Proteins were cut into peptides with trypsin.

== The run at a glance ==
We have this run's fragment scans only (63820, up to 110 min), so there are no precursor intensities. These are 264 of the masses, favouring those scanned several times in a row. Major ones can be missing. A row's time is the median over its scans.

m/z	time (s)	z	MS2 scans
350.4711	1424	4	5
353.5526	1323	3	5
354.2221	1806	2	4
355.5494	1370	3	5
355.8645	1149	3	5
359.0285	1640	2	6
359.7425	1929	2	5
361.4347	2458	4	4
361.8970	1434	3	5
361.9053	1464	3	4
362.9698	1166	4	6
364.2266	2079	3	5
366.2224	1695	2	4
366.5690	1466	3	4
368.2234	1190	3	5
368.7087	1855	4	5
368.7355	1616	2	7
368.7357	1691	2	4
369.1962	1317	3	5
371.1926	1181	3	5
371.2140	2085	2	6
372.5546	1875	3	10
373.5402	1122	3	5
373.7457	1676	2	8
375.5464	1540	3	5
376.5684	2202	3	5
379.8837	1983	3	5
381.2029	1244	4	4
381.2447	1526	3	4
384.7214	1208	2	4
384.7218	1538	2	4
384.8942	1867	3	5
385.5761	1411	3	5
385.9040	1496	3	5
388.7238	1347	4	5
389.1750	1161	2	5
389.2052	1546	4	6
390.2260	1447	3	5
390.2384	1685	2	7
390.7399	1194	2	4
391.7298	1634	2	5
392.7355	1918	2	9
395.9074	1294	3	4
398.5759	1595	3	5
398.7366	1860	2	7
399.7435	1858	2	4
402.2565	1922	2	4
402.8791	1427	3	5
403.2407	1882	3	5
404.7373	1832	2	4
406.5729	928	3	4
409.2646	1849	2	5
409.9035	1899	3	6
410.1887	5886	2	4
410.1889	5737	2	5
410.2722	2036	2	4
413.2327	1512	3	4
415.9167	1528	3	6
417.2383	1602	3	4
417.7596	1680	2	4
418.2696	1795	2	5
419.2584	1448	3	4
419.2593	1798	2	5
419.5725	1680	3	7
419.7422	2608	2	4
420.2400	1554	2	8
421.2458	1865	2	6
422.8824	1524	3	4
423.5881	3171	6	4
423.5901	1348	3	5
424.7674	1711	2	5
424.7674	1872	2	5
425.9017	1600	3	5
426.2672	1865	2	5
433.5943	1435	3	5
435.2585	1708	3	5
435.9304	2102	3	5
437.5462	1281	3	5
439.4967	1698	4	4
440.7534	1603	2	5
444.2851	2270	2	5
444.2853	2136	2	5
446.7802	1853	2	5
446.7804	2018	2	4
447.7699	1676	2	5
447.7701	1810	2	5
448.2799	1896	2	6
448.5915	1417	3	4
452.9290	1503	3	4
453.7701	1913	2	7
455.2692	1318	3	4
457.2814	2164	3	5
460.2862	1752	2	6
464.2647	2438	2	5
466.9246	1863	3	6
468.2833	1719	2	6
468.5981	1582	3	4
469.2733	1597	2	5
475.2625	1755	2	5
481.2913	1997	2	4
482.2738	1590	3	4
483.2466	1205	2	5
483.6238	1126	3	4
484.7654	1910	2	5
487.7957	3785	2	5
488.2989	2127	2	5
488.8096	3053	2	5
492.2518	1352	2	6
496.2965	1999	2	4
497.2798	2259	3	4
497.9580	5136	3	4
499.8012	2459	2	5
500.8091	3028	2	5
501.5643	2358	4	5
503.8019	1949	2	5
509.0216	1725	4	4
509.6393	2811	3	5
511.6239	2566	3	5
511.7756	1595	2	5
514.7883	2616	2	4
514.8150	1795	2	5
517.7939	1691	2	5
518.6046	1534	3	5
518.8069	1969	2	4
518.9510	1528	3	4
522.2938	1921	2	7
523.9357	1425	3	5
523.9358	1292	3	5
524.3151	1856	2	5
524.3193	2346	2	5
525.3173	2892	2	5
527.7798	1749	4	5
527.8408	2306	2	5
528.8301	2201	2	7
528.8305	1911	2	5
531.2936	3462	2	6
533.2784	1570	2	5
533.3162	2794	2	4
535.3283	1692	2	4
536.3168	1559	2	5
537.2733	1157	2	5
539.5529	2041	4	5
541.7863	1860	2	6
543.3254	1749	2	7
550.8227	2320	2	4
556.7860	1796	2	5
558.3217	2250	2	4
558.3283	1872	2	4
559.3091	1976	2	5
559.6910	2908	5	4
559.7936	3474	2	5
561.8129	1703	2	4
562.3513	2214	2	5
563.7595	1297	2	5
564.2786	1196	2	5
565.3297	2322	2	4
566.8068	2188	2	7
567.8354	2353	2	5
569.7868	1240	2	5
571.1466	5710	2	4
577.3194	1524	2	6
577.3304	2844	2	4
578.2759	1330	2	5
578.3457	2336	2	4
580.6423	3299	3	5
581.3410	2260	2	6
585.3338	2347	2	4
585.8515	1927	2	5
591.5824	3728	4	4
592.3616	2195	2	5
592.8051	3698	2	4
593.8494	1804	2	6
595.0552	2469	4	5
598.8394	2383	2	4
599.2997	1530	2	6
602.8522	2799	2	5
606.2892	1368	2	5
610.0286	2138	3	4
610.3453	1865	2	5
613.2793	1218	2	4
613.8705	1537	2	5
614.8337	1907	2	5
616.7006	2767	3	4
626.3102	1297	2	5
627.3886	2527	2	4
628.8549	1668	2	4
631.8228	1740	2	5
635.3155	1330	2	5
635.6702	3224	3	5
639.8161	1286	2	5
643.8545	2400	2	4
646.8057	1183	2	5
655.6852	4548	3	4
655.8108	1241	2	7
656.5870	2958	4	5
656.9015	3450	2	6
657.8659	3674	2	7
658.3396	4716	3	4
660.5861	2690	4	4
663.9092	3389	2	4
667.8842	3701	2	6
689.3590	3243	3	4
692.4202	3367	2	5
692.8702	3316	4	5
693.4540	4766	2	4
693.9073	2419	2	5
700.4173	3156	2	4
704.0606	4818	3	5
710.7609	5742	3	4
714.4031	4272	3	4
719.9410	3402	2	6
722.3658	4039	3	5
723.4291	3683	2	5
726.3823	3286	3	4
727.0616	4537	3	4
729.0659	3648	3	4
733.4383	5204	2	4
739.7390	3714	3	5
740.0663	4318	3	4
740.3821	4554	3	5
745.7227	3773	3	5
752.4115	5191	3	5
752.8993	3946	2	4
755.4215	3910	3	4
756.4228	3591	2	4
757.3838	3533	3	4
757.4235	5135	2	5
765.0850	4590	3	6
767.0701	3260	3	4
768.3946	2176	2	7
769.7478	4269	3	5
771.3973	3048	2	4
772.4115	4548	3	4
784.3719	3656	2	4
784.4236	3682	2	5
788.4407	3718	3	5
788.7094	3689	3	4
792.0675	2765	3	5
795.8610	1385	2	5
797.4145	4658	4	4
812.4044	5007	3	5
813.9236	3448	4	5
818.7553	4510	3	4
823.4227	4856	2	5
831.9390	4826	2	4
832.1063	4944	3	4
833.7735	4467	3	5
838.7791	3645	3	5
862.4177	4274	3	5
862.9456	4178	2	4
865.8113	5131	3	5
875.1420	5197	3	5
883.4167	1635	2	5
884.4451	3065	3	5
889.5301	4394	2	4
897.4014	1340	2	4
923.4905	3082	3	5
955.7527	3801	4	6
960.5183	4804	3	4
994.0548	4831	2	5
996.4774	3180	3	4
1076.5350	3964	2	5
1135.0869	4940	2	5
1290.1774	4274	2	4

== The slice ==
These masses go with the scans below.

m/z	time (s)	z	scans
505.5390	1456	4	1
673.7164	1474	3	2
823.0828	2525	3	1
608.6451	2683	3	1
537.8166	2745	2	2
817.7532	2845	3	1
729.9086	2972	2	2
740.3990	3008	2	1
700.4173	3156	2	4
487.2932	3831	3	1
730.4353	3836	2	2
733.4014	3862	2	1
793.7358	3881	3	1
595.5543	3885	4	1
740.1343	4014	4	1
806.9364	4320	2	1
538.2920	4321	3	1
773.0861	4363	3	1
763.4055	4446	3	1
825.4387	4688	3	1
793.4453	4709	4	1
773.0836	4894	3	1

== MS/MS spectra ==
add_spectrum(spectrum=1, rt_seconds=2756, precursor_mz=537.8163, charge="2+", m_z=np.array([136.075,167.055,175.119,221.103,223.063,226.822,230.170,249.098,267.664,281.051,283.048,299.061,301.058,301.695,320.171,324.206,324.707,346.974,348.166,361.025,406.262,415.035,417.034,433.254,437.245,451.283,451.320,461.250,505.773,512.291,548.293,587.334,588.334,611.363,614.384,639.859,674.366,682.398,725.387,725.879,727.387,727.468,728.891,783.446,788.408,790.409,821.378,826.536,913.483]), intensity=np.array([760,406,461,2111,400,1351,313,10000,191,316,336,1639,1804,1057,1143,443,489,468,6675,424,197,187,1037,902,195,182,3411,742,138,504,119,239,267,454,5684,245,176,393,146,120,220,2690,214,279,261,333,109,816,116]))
Top candidate: no reliable match

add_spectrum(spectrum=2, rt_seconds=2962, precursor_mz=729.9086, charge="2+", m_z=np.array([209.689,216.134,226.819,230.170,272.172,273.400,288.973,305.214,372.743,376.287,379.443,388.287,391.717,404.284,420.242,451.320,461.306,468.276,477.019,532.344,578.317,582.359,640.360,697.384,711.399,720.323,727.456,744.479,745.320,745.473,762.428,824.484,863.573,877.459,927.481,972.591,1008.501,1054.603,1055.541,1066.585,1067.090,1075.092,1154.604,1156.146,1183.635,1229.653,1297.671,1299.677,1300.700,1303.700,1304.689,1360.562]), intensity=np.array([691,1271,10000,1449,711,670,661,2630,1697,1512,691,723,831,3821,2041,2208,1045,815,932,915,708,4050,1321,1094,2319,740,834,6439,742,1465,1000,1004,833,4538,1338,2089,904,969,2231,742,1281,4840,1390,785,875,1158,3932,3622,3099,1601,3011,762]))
Top candidate: [TMTpro]-VGATEDMK[TMTpro]
Confidence in the match: 99%
Peak annotations:
m/z 451.320: y1
m/z 582.359: y2
m/z 697.384: y3
m/z 927.481: y5
m/z 1055.541: y7
m/z 404.284: b1
m/z 461.306: b2
m/z 532.344: b3
m/z 762.428: b5
m/z 877.459: b6
m/z 1008.501: b7
m/z 376.287: a1
m/z 305.214: intact tag

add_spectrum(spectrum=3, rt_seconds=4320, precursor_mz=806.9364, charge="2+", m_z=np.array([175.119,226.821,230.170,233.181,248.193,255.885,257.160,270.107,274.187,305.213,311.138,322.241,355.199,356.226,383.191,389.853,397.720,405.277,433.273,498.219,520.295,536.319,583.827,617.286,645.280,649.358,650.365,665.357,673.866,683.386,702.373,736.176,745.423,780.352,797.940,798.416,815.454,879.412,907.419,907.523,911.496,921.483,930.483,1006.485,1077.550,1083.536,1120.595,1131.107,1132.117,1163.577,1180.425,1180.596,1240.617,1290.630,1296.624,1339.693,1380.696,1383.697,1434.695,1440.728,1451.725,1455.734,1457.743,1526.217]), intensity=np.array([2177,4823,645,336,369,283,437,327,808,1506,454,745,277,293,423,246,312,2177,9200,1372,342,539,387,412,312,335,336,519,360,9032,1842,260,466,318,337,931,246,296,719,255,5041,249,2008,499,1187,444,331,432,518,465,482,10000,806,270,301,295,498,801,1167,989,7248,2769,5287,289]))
Top candidate: [TMTpro]-QPGDIDFYVVR
Confidence in the match: 99%
Peak annotations:
m/z 175.119: y1
m/z 274.187: y2
m/z 536.319: y4
m/z 683.386: y5
m/z 798.416: y6
m/z 911.496: y7
m/z 1083.536: y9
m/z 1180.596: y10
m/z 433.273: b1
m/z 702.373: b4
m/z 815.454: b5
m/z 930.483: b6
m/z 1077.550: b7
m/z 1240.617: b8
m/z 1339.693: b9
m/z 257.160: y2-NH3
m/z 356.226: y3-NH3
m/z 1163.577: y10-NH3
m/z 405.277: a1
m/z 270.107: int PGD
m/z 311.138: int FY
m/z 383.191: int PGDI
m/z 498.219: int PGDID
m/z 305.213: intact tag

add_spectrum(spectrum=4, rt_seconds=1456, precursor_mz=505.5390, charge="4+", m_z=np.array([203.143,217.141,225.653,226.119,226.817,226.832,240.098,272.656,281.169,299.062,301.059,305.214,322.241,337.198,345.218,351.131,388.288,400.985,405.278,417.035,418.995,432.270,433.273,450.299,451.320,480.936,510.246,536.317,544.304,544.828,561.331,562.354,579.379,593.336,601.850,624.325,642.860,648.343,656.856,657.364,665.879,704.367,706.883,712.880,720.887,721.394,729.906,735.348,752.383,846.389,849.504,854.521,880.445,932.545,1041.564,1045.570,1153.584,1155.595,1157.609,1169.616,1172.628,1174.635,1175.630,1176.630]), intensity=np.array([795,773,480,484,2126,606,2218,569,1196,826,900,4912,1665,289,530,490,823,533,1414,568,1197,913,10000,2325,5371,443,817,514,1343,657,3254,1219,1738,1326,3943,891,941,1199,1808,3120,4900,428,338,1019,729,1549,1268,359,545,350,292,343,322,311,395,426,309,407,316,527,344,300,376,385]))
Top candidate: [TMTpro]-QQQQNRPQQQK[TMTpro]
Confidence in the match: 99%
Peak annotations:
m/z 451.320: y1
m/z 579.379: y2
m/z 932.545: y5
m/z 544.828: y6 2+
m/z 601.850: y7 2+
m/z 665.879: y8 2+
m/z 729.906: y9 2+
m/z 433.273: b1
m/z 561.331: b2
m/z 544.304: b6 2+
m/z 656.856: b8 2+
m/z 720.887: b9 2+
m/z 562.354: y2-NH3
m/z 536.317: y6-NH3 2+
m/z 593.336: y7-NH3 2+
m/z 657.364: y8-NH3 2+
m/z 721.394: y9-NH3 2+
m/z 648.343: b8-NH3 2+
m/z 405.278: a1
m/z 226.119: int PQ
m/z 305.214: intact tag

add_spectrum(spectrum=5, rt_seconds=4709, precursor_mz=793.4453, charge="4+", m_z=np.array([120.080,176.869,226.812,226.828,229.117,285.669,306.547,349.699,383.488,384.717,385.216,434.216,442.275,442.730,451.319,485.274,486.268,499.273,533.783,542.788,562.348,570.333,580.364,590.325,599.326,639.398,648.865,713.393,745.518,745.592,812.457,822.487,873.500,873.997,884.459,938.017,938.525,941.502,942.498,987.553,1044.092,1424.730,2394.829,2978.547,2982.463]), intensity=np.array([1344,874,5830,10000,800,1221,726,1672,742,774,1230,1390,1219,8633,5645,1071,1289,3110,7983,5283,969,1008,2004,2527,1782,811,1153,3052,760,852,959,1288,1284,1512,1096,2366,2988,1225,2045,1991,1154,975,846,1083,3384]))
Top candidate: [TMTpro]-HQQADLSLVEAADK[TMTpro]YAELEK[TMTpro]
Confidence in the match: 99%
Peak annotations:
m/z 451.319: y1
m/z 580.364: y2
m/z 822.487: y4
m/z 873.500: y10 2+
m/z 938.017: y11 2+
m/z 987.553: y12 2+
m/z 1044.092: y13 2+
m/z 442.275: b1
m/z 570.333: b2
m/z 285.669: b2 2+
m/z 349.699: b3 2+
m/z 385.216: b4 2+
m/z 884.459: b5
m/z 442.730: b5 2+
m/z 499.273: b6 2+
m/z 542.788: b7 2+
m/z 599.326: b8 2+
m/z 648.865: b9 2+
m/z 713.393: b10 2+
m/z 562.348: y2-H2O
m/z 434.216: b5-NH3 2+
m/z 533.783: b7-H2O 2+
m/z 590.325: b8-H2O 2+
m/z 229.117: int DL
m/z 873.997: y10 2+ iso1
m/z 938.525: y11 2+ iso1

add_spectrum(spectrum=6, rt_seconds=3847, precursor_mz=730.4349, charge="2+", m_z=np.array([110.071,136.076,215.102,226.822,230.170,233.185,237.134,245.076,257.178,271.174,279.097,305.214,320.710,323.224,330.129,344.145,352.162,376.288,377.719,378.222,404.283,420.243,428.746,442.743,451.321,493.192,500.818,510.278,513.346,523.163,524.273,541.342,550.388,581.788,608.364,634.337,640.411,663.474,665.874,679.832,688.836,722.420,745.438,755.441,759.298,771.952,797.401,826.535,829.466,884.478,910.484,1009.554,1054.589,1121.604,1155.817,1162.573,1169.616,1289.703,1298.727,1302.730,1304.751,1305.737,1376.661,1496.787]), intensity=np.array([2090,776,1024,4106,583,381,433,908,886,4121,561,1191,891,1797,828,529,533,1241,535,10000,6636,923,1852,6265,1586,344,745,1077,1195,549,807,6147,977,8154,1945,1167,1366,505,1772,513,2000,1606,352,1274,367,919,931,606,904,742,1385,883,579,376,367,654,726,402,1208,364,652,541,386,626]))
Top candidate: [TMTpro]-DVDYIVK[TMTpro]
Confidence in the match: 90%
Peak annotations:
m/z 451.321: y1
m/z 550.388: y2
m/z 663.474: y3
m/z 826.535: y4
m/z 420.243: b1
m/z 634.337: b3
m/z 797.401: b4
m/z 910.484: b5
m/z 1009.554: b6
m/z 136.076: Y immonium
m/z 305.214: intact tag

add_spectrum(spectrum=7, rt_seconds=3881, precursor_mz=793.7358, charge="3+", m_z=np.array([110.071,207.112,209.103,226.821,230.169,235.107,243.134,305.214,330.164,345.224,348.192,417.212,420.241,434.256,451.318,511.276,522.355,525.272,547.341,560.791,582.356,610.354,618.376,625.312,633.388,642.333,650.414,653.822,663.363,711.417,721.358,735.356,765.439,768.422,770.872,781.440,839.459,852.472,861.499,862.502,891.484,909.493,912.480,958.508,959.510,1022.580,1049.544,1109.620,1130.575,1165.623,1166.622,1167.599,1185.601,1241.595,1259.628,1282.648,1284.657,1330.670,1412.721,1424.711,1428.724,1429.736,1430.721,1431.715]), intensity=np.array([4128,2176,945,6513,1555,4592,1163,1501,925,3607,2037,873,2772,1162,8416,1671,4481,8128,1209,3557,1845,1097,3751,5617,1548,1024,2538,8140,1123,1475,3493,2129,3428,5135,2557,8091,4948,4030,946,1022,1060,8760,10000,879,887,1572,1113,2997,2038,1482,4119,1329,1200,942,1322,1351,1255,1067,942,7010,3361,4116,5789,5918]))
Top candidate: [TMTpro]-ELAYMHAEGYAAGEMK[TMTpro]
Confidence in the match: 99%
Peak annotations:
m/z 451.318: y1
m/z 582.356: y2
m/z 768.422: y4
m/z 839.459: y5
m/z 1130.575: y8
m/z 1259.628: y9
m/z 1330.670: y10
m/z 434.256: b1
m/z 547.341: b2
m/z 618.376: b3
m/z 781.440: b4
m/z 912.480: b5
m/z 1049.544: b6
m/z 525.272: b6 2+
m/z 560.791: b7 2+
m/z 625.312: b8 2+
m/z 653.822: b9 2+
m/z 735.356: b10 2+
m/z 770.872: b11 2+
m/z 207.112: int AY-CO
m/z 209.103: int HA
m/z 235.107: int AY
m/z 348.192: int LAY
m/z 110.071: H immonium
m/z 305.214: intact tag

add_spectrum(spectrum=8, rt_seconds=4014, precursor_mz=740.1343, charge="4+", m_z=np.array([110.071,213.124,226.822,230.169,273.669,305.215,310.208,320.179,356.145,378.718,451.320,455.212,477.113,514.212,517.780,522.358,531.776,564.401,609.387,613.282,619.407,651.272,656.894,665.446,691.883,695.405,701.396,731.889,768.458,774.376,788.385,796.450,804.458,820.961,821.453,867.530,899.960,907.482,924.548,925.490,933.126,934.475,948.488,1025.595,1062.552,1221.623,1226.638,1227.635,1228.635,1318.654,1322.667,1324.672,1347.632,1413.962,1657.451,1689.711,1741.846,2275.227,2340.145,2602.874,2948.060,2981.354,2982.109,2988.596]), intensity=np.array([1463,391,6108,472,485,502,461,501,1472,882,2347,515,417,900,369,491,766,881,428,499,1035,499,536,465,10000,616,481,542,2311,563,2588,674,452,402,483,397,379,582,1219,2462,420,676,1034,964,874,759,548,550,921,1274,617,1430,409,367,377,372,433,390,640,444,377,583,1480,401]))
Top candidate: [TMTpro]-NYLTEHPEATDPRDYLQ[Deamidated]SAK[TMTpro]
Confidence in the match: 85%
Peak annotations:
m/z 451.320: y1
m/z 522.358: y2
m/z 609.387: y3
m/z 691.883: y9 2+
m/z 899.960: y13 2+
m/z 948.488: y14 2+
m/z 695.405: b3
m/z 796.450: b4
m/z 925.490: b5
m/z 1062.552: b6
m/z 531.776: b6 2+
m/z 788.385: b11 2+
m/z 907.482: b5-H2O
m/z 768.458: a4
m/z 514.212: int PEATD
m/z 774.376: int PRDYLQ[Deamidated]
m/z 110.071: H immonium
m/z 305.215: intact tag

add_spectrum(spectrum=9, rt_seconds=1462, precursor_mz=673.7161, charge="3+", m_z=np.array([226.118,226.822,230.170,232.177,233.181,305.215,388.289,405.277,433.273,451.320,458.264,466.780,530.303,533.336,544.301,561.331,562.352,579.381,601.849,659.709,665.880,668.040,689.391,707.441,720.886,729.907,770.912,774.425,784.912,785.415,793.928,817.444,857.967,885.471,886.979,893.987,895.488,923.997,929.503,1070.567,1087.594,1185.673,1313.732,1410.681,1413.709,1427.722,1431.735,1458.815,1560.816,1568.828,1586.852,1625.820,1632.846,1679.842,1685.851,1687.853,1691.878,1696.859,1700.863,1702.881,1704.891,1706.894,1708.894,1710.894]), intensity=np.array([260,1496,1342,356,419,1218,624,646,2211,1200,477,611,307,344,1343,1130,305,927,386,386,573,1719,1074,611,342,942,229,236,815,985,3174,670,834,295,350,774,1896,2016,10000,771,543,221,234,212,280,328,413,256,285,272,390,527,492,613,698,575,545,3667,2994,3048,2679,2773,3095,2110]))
The same neutral mass as scan 4, in a different charge state and at about the same time. The peaks in common include scan 4's b2, b6 2+, b9 2+, y1, y2, y7 2+, y8 2+ and y9 2+.
Top candidate: [TMTpro]-QQQQNRPQQQK[TMTpro]
Confidence in the match: 99%
Peak annotations:
m/z 451.320: y1
m/z 579.381: y2
m/z 707.441: y3
m/z 466.780: y5 2+
m/z 601.849: y7 2+
m/z 665.880: y8 2+
m/z 1458.815: y9
m/z 729.907: y9 2+
m/z 1586.852: y10
m/z 793.928: y10 2+
m/z 433.273: b1
m/z 561.331: b2
m/z 689.391: b3
m/z 817.444: b4
m/z 1087.594: b6
m/z 544.301: b6 2+
m/z 720.886: b9 2+
m/z 1568.828: b10
m/z 784.912: b10 2+
m/z 562.352: y2-NH3
m/z 458.264: y5-NH3 2+
m/z 1185.673: y7-NH3
m/z 1313.732: y8-NH3
m/z 785.415: y10-NH3 2+
m/z 1070.567: b6-NH3
m/z 405.277: a1
m/z 533.336: a2
m/z 668.040: parent-NH3 3+
m/z 305.215: intact tag

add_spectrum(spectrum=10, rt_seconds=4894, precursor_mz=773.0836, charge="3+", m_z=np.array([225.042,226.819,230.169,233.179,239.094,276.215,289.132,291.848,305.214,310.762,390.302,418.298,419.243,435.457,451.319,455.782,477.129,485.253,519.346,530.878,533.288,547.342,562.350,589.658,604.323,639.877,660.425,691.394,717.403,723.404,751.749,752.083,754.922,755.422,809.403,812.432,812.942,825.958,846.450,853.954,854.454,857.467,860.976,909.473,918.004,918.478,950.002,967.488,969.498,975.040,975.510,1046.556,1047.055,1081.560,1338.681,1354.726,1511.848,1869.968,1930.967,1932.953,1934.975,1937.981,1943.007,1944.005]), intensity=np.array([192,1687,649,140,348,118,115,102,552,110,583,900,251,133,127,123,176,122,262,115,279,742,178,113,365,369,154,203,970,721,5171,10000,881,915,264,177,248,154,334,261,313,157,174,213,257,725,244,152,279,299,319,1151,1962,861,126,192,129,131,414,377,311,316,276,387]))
Top candidate: [TMTpro]-IEM[Oxidation]DTEK[TMTpro]ELANLMR
Confidence in the match: 99%
Peak annotations:
m/z 419.243: y3
m/z 533.288: y4
m/z 604.323: y5
m/z 717.403: y6
m/z 846.450: y7
m/z 639.877: y8 2+
m/z 754.922: y10 2+
m/z 812.432: y11 2+
m/z 418.298: b1
m/z 547.342: b2
m/z 809.403: b4
m/z 857.467: b9 2+
m/z 950.002: b11 2+
m/z 289.132: y2-NH3
m/z 390.302: a1
m/z 519.346: a2
m/z 751.749: parent-CH4SO 3+
m/z 305.214: intact tag
m/z 752.083: parent-CH4SO 3+ iso1
m/z 755.422: y10 2+ iso1

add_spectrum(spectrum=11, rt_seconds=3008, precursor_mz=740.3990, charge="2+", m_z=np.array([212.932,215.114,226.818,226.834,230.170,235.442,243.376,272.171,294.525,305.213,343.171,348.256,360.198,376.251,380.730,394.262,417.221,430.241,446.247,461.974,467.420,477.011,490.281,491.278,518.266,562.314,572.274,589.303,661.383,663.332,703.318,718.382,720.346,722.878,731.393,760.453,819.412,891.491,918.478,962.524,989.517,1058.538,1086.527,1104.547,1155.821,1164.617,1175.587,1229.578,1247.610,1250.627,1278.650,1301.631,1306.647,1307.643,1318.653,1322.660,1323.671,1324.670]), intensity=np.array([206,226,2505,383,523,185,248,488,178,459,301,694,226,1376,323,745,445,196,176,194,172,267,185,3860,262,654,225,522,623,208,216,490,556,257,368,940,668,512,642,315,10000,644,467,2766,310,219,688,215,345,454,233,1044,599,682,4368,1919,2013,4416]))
Top candidate: [TMTpro]-AN[Deamidated]AVVMATGGAGR
Confidence in the match: 99%
Peak annotations:
m/z 360.198: y4
m/z 417.221: y5
m/z 518.266: y6
m/z 589.303: y7
m/z 720.346: y8
m/z 819.412: y9
m/z 918.478: y10
m/z 989.517: y11
m/z 1104.547: y12
m/z 376.251: b1
m/z 491.278: b2
m/z 562.314: b3
m/z 661.383: b4
m/z 760.453: b5
m/z 891.491: b6
m/z 962.524: b7
m/z 215.114: y2-NH3
m/z 343.171: y4-NH3
m/z 572.274: y7-NH3
m/z 703.318: y8-NH3
m/z 1086.527: y12-H2O
m/z 348.256: a1
m/z 731.393: parent-H2O 2+
m/z 305.213: intact tag

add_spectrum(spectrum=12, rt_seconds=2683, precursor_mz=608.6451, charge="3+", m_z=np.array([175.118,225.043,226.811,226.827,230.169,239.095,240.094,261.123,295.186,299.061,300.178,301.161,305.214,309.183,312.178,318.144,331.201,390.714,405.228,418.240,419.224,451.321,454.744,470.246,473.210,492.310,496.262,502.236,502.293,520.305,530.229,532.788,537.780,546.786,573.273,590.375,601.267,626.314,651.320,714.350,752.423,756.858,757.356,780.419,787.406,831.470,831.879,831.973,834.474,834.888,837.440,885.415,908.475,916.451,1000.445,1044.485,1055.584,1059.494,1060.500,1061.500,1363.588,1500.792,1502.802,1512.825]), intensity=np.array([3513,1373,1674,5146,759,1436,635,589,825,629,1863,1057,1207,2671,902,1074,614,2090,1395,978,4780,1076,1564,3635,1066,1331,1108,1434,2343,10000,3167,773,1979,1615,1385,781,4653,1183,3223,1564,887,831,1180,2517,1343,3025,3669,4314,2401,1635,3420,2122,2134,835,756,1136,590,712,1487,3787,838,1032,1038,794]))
Top candidate: [TMTpro]-GGTPYGATTIAGGDGS[Dehydrated]R
Confidence in the match: 30%
Alternatives: [TMTpro]-GGTPYGATTIAGGD[Dehydrated]GSR (10%)
Too few site-determining ions to place the modification firmly.
Peak annotations, assuming the first:
m/z 175.118: y1
m/z 301.161: y3
m/z 473.210: y5
m/z 530.229: y6
m/z 601.267: y7
m/z 714.350: y8
m/z 916.451: y10
m/z 520.305: b3
m/z 780.419: b5
m/z 837.440: b6
m/z 908.475: b7
m/z 502.293: b3-H2O
m/z 492.310: a3
m/z 752.423: a5
m/z 318.144: int PYG
m/z 305.214: intact tag

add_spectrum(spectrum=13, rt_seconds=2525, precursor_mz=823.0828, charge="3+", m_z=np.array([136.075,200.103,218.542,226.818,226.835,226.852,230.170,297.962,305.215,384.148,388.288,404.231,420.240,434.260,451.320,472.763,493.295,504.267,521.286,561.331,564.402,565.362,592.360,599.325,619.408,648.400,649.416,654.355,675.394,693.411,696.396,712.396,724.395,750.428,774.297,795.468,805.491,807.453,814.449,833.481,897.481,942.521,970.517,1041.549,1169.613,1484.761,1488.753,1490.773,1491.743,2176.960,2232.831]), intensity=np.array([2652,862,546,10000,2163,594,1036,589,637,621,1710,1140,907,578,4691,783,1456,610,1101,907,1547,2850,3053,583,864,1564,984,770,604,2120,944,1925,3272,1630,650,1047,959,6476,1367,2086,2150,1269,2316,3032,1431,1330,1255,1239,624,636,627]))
Top candidate: [TMTpro]-STVTGGYAQSDAQGQM[Oxidation]NK[TMTpro]
Confidence in the match: 99%
Peak annotations:
m/z 451.320: y1
m/z 565.362: y2
m/z 712.396: y3
m/z 897.481: y5
m/z 493.295: b2
m/z 592.360: b3
m/z 693.411: b4
m/z 750.428: b5
m/z 807.453: b6
m/z 970.517: b7
m/z 1041.549: b8
m/z 1169.613: b9
m/z 648.400: y3-CH4SO
m/z 833.481: y5-CH4SO
m/z 675.394: b4-H2O
m/z 942.521: a7
m/z 200.103: int AQ
m/z 136.075: Y immonium
m/z 305.215: intact tag

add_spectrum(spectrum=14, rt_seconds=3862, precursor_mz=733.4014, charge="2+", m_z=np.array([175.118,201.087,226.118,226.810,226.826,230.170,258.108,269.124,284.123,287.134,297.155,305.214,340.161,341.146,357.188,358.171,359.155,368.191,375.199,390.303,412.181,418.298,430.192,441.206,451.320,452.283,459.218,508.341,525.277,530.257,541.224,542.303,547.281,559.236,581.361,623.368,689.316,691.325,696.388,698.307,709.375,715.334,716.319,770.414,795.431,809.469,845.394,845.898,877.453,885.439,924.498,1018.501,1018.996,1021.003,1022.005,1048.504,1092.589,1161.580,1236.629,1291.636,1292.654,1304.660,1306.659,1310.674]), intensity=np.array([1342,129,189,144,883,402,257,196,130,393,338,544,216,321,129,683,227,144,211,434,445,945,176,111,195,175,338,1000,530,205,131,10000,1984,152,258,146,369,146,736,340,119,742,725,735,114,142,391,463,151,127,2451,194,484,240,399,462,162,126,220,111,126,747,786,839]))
Top candidate: [TMTpro]-IYDLDPAQAR
Confidence in the match: 99%
Peak annotations:
m/z 175.118: y1
m/z 542.303: y5
m/z 770.414: y7
m/z 885.439: y8
m/z 1048.504: y9
m/z 418.298: b1
m/z 581.361: b2
m/z 696.388: b3
m/z 809.469: b4
m/z 924.498: b5
m/z 1092.589: b7
m/z 357.188: y3-NH3
m/z 525.277: y5-NH3
m/z 390.303: a1
m/z 284.123: int DPA
m/z 297.155: int PAQ
m/z 368.191: int PAQA
m/z 412.181: int DPAQ
m/z 305.214: intact tag

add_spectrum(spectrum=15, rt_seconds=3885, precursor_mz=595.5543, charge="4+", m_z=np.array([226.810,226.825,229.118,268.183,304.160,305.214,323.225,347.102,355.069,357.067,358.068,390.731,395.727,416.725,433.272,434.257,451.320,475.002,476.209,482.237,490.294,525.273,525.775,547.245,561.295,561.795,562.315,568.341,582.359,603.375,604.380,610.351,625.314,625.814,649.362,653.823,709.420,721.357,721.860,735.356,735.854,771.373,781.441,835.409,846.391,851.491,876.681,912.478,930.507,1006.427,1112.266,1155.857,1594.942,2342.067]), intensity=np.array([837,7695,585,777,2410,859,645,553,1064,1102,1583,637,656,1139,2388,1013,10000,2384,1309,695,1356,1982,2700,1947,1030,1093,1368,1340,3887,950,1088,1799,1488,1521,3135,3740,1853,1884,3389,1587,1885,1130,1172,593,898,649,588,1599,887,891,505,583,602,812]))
Same neutral mass as scan 7, in a different charge state and at about the same time. Shared peaks include that scan's b4, b5, b6 2+, b8 2+, b9 2+, b10 2+, y1 and y2.
Top candidate: [TMTpro]-ELAYMHAEGYAAGEMK[TMTpro]
Confidence in the match: 99%
Peak annotations:
m/z 451.320: y1
m/z 582.359: y2
m/z 434.257: b1
m/z 781.441: b4
m/z 912.478: b5
m/z 525.273: b6 2+
m/z 625.314: b8 2+
m/z 653.823: b9 2+
m/z 735.356: b10 2+
m/z 305.214: intact tag
m/z 625.814: b8 2+ iso1
m/z 735.854: b10 2+ iso1

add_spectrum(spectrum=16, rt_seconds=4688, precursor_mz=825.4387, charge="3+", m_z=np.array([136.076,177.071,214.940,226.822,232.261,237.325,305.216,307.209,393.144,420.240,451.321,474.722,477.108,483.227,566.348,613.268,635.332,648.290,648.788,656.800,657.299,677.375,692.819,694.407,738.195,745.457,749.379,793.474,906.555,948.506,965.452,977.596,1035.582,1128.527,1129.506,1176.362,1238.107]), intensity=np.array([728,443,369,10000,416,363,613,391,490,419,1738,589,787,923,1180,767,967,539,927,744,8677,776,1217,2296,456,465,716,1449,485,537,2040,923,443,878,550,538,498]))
Top candidate: [TMTpro]-SGDANTDYNAAIALVQDK[TMTpro]
Confidence in the match: 99%
Peak annotations:
m/z 451.321: y1
m/z 566.348: y2
m/z 694.407: y3
m/z 793.474: y4
m/z 906.555: y5
m/z 977.596: y6
m/z 635.332: b4
m/z 749.379: b5
m/z 965.452: b7
m/z 677.375: y3-NH3
m/z 393.144: int DYN
m/z 136.076: Y immonium
m/z 305.216: intact tag

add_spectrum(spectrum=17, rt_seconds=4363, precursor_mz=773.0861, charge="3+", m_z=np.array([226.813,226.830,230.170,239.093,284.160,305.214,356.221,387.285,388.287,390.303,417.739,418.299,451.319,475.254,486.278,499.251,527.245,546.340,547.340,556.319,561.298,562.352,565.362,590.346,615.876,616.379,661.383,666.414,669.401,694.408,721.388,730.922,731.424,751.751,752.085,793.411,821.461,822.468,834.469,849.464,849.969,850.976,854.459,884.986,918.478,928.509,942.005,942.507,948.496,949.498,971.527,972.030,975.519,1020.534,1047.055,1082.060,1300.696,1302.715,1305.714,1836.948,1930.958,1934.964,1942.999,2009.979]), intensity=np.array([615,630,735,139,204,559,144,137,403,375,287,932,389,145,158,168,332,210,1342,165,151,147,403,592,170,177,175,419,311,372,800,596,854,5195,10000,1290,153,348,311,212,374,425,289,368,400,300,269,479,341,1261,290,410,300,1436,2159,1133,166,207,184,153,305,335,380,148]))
Top candidate: [TMTpro]-IEMDTEK[TMTpro]ELANLM[Oxidation]R
Confidence in the match: 90%
Peak annotations:
m/z 418.299: b1
m/z 547.340: b2
m/z 793.411: b4
m/z 849.464: b9 2+
m/z 884.986: b10 2+
m/z 942.005: b11 2+
m/z 556.319: y5-CH4SO
m/z 669.401: y6-CH4SO
m/z 390.303: a1
m/z 751.751: parent-CH4SO 3+
m/z 305.214: intact tag
m/z 752.085: parent-CH4SO 3+ iso1
m/z 849.969: b9 2+ iso1
m/z 942.507: b11 2+ iso1

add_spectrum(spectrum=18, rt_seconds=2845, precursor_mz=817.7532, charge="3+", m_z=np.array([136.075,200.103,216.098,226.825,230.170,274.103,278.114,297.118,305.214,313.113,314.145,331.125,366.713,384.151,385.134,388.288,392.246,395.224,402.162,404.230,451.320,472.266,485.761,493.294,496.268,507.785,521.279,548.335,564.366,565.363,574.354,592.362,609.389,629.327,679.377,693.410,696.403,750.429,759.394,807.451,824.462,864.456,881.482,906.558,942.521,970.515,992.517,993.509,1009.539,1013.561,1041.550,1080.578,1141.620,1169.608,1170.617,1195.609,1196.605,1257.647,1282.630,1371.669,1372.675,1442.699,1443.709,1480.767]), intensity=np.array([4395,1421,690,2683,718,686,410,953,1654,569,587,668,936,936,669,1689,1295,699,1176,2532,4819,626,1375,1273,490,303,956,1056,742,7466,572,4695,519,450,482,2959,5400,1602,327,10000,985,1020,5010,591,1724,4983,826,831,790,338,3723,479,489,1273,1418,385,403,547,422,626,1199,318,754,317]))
Compared with scan 13, the neutral mass is about 15.99 Da lighter. Shared peaks include scan 13's b4, b5, b6, b7, b8, b9, y1 and y2. Moved by the same mass: that scan's y3 to 696.403, y5 to 881.482.
Top candidate: [TMTpro]-STVTGGYAQSDAQGQMNK[TMTpro]
Confidence in the match: 99%
Peak annotations:
m/z 451.320: y1
m/z 565.363: y2
m/z 696.403: y3
m/z 824.462: y4
m/z 881.482: y5
m/z 1009.539: y6
m/z 1080.578: y7
m/z 1195.609: y8
m/z 1282.630: y9
m/z 392.246: b1
m/z 493.294: b2
m/z 592.362: b3
m/z 693.410: b4
m/z 750.429: b5
m/z 807.451: b6
m/z 970.515: b7
m/z 1041.550: b8
m/z 1169.608: b9
m/z 1371.669: b11
m/z 1442.699: b12
m/z 548.335: y2-NH3
m/z 679.377: y3-NH3
m/z 864.456: y5-NH3
m/z 992.517: y6-NH3
m/z 574.354: b3-H2O
m/z 564.366: a3
m/z 942.521: a7
m/z 1013.561: a8
m/z 1141.620: a9
m/z 200.103: int AQ
m/z 216.098: int QS
m/z 274.103: int SDA
m/z 278.114: int GGY
m/z 313.113: int QSD-H2O
m/z 314.145: int QGQ
m/z 331.125: int QSD
m/z 402.162: int AQSD
m/z 136.075: Y immonium
m/z 305.214: intact tag
m/z 1170.617: b9 iso1
m/z 1196.605: y8 iso1

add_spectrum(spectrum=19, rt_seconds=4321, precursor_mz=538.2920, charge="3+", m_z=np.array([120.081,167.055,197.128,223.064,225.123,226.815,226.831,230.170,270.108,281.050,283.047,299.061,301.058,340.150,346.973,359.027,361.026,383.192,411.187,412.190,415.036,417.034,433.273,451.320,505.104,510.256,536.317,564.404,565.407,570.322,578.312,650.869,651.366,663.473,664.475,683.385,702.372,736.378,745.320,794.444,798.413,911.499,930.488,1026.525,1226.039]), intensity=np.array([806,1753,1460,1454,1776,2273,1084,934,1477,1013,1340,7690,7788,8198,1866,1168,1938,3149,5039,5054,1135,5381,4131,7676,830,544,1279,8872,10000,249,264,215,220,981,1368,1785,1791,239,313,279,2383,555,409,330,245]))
Same neutral mass as scan 3, at another charge and at about the same time. Shared peaks include scan 3's b1, b4, b6, y4, y5, y6 and y7.
Top candidate: [TMTpro]-QPGDIDFYVVR
Confidence in the match: 90%
Peak annotations:
m/z 536.317: y4
m/z 683.385: y5
m/z 798.413: y6
m/z 911.499: y7
m/z 1026.525: y8
m/z 433.273: b1
m/z 702.372: b4
m/z 930.488: b6
m/z 570.322: b3-NH3
m/z 120.081: F immonium

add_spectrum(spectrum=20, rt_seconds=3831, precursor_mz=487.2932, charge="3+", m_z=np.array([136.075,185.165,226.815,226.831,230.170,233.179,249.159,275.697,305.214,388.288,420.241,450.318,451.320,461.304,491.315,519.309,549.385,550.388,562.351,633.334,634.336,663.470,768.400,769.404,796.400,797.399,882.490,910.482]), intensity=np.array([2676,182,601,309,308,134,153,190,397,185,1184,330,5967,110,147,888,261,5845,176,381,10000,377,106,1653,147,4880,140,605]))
Same neutral mass as scan 6, at another charge and at about the same time. Shared peaks include that scan's b1, b3, b4, b5, y1, y2 and y3.
Top candidate: [TMTpro]-DVDYIVK[TMTpro]
Confidence in the match: 98%
Peak annotations:
m/z 451.320: y1
m/z 550.388: y2
m/z 275.697: y2 2+
m/z 663.470: y3
m/z 420.241: b1
m/z 519.309: b2
m/z 634.336: b3
m/z 797.399: b4
m/z 910.482: b5
m/z 491.315: a2
m/z 769.404: a4
m/z 882.490: a5
m/z 136.075: Y immonium
m/z 305.214: intact tag

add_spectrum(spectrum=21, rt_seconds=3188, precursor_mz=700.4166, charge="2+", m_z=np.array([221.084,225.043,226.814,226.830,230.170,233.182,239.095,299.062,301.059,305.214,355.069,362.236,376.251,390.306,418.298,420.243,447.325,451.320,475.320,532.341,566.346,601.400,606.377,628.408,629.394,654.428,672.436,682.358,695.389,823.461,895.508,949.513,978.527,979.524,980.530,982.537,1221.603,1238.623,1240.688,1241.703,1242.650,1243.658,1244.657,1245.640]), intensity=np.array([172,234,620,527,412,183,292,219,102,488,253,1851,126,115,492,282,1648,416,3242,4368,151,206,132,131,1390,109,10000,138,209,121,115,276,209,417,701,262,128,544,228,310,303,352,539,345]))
Top candidate: [TMTpro]-ISTVEDK[TMTpro]
Confidence in the match: 90%
Peak annotations:
m/z 451.320: y1
m/z 566.346: y2
m/z 695.389: y3
m/z 895.508: y5
m/z 982.537: y6
m/z 418.298: b1
m/z 606.377: b3
m/z 949.513: b6
m/z 390.306: a1
m/z 305.214: intact tag

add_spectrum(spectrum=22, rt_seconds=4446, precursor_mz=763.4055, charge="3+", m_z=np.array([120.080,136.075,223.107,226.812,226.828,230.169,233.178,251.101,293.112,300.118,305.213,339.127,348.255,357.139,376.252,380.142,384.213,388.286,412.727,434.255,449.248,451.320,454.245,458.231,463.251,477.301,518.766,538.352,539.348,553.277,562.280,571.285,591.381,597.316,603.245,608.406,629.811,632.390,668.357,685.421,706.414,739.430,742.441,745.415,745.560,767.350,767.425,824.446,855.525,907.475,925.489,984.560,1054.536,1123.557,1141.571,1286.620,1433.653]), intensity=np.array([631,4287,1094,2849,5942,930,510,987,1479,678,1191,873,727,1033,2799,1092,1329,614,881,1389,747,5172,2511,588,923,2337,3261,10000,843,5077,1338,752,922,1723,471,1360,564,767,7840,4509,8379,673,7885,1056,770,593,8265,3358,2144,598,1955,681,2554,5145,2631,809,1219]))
Top candidate: [TMTpro]-EYAVGTESYELGFSK[TMTpro]
Confidence in the match: 99%
Peak annotations:
m/z 451.320: y1
m/z 538.352: y2
m/z 685.421: y3
m/z 742.441: y4
m/z 855.525: y5
m/z 984.560: y6
m/z 434.255: b1
m/z 597.316: b2
m/z 668.357: b3
m/z 767.425: b4
m/z 824.446: b5
m/z 925.489: b6
m/z 1054.536: b7
m/z 1141.571: b8
m/z 907.475: b6-H2O
m/z 1123.557: b8-H2O
m/z 1286.620: b9-H2O
m/z 739.430: a4
m/z 223.107: int SY-CO
m/z 251.101: int SY
m/z 293.112: int YE
m/z 380.142: int ESY
m/z 120.080: F immonium
m/z 136.075: Y immonium
m/z 305.213: intact tag

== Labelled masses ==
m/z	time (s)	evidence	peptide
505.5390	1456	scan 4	[TMTpro]-QQQQNRPQQQK[TMTpro]
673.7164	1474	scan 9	[TMTpro]-QQQQNRPQQQK[TMTpro]
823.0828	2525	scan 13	[TMTpro]-STVTGGYAQSDAQGQM[Oxidation]NK[TMTpro]
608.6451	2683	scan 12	[TMTpro]-GGTPYGATTIAGGDGS[Dehydrated]R (only a guess)
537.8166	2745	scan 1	no label
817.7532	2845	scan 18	[TMTpro]-STVTGGYAQSDAQGQMNK[TMTpro]
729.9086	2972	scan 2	[TMTpro]-VGATEDMK[TMTpro]
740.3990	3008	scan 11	[TMTpro]-AN[Deamidated]AVVMATGGAGR
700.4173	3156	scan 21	[TMTpro]-ISTVEDK[TMTpro]
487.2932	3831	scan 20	[TMTpro]-DVDYIVK[TMTpro]
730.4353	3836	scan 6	[TMTpro]-DVDYIVK[TMTpro]
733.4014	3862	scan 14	[TMTpro]-IYDLDPAQAR
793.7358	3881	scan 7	[TMTpro]-ELAYMHAEGYAAGEMK[TMTpro]
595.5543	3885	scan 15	[TMTpro]-ELAYMHAEGYAAGEMK[TMTpro]
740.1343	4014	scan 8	[TMTpro]-NYLTEHPEATDPRDYLQ[Deamidated]SAK[TMTpro]
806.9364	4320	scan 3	[TMTpro]-QPGDIDFYVVR
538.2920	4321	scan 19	[TMTpro]-QPGDIDFYVVR
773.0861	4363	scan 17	[TMTpro]-IEMDTEK[TMTpro]ELANLM[Oxidation]R
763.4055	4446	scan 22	[TMTpro]-EYAVGTESYELGFSK[TMTpro]
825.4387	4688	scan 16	[TMTpro]-SGDANTDYNAAIALVQDK[TMTpro]
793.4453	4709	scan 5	[TMTpro]-HQQADLSLVEAADK[TMTpro]YAELEK[TMTpro]
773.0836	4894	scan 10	[TMTpro]-IEM[Oxidation]DTEK[TMTpro]ELANLMR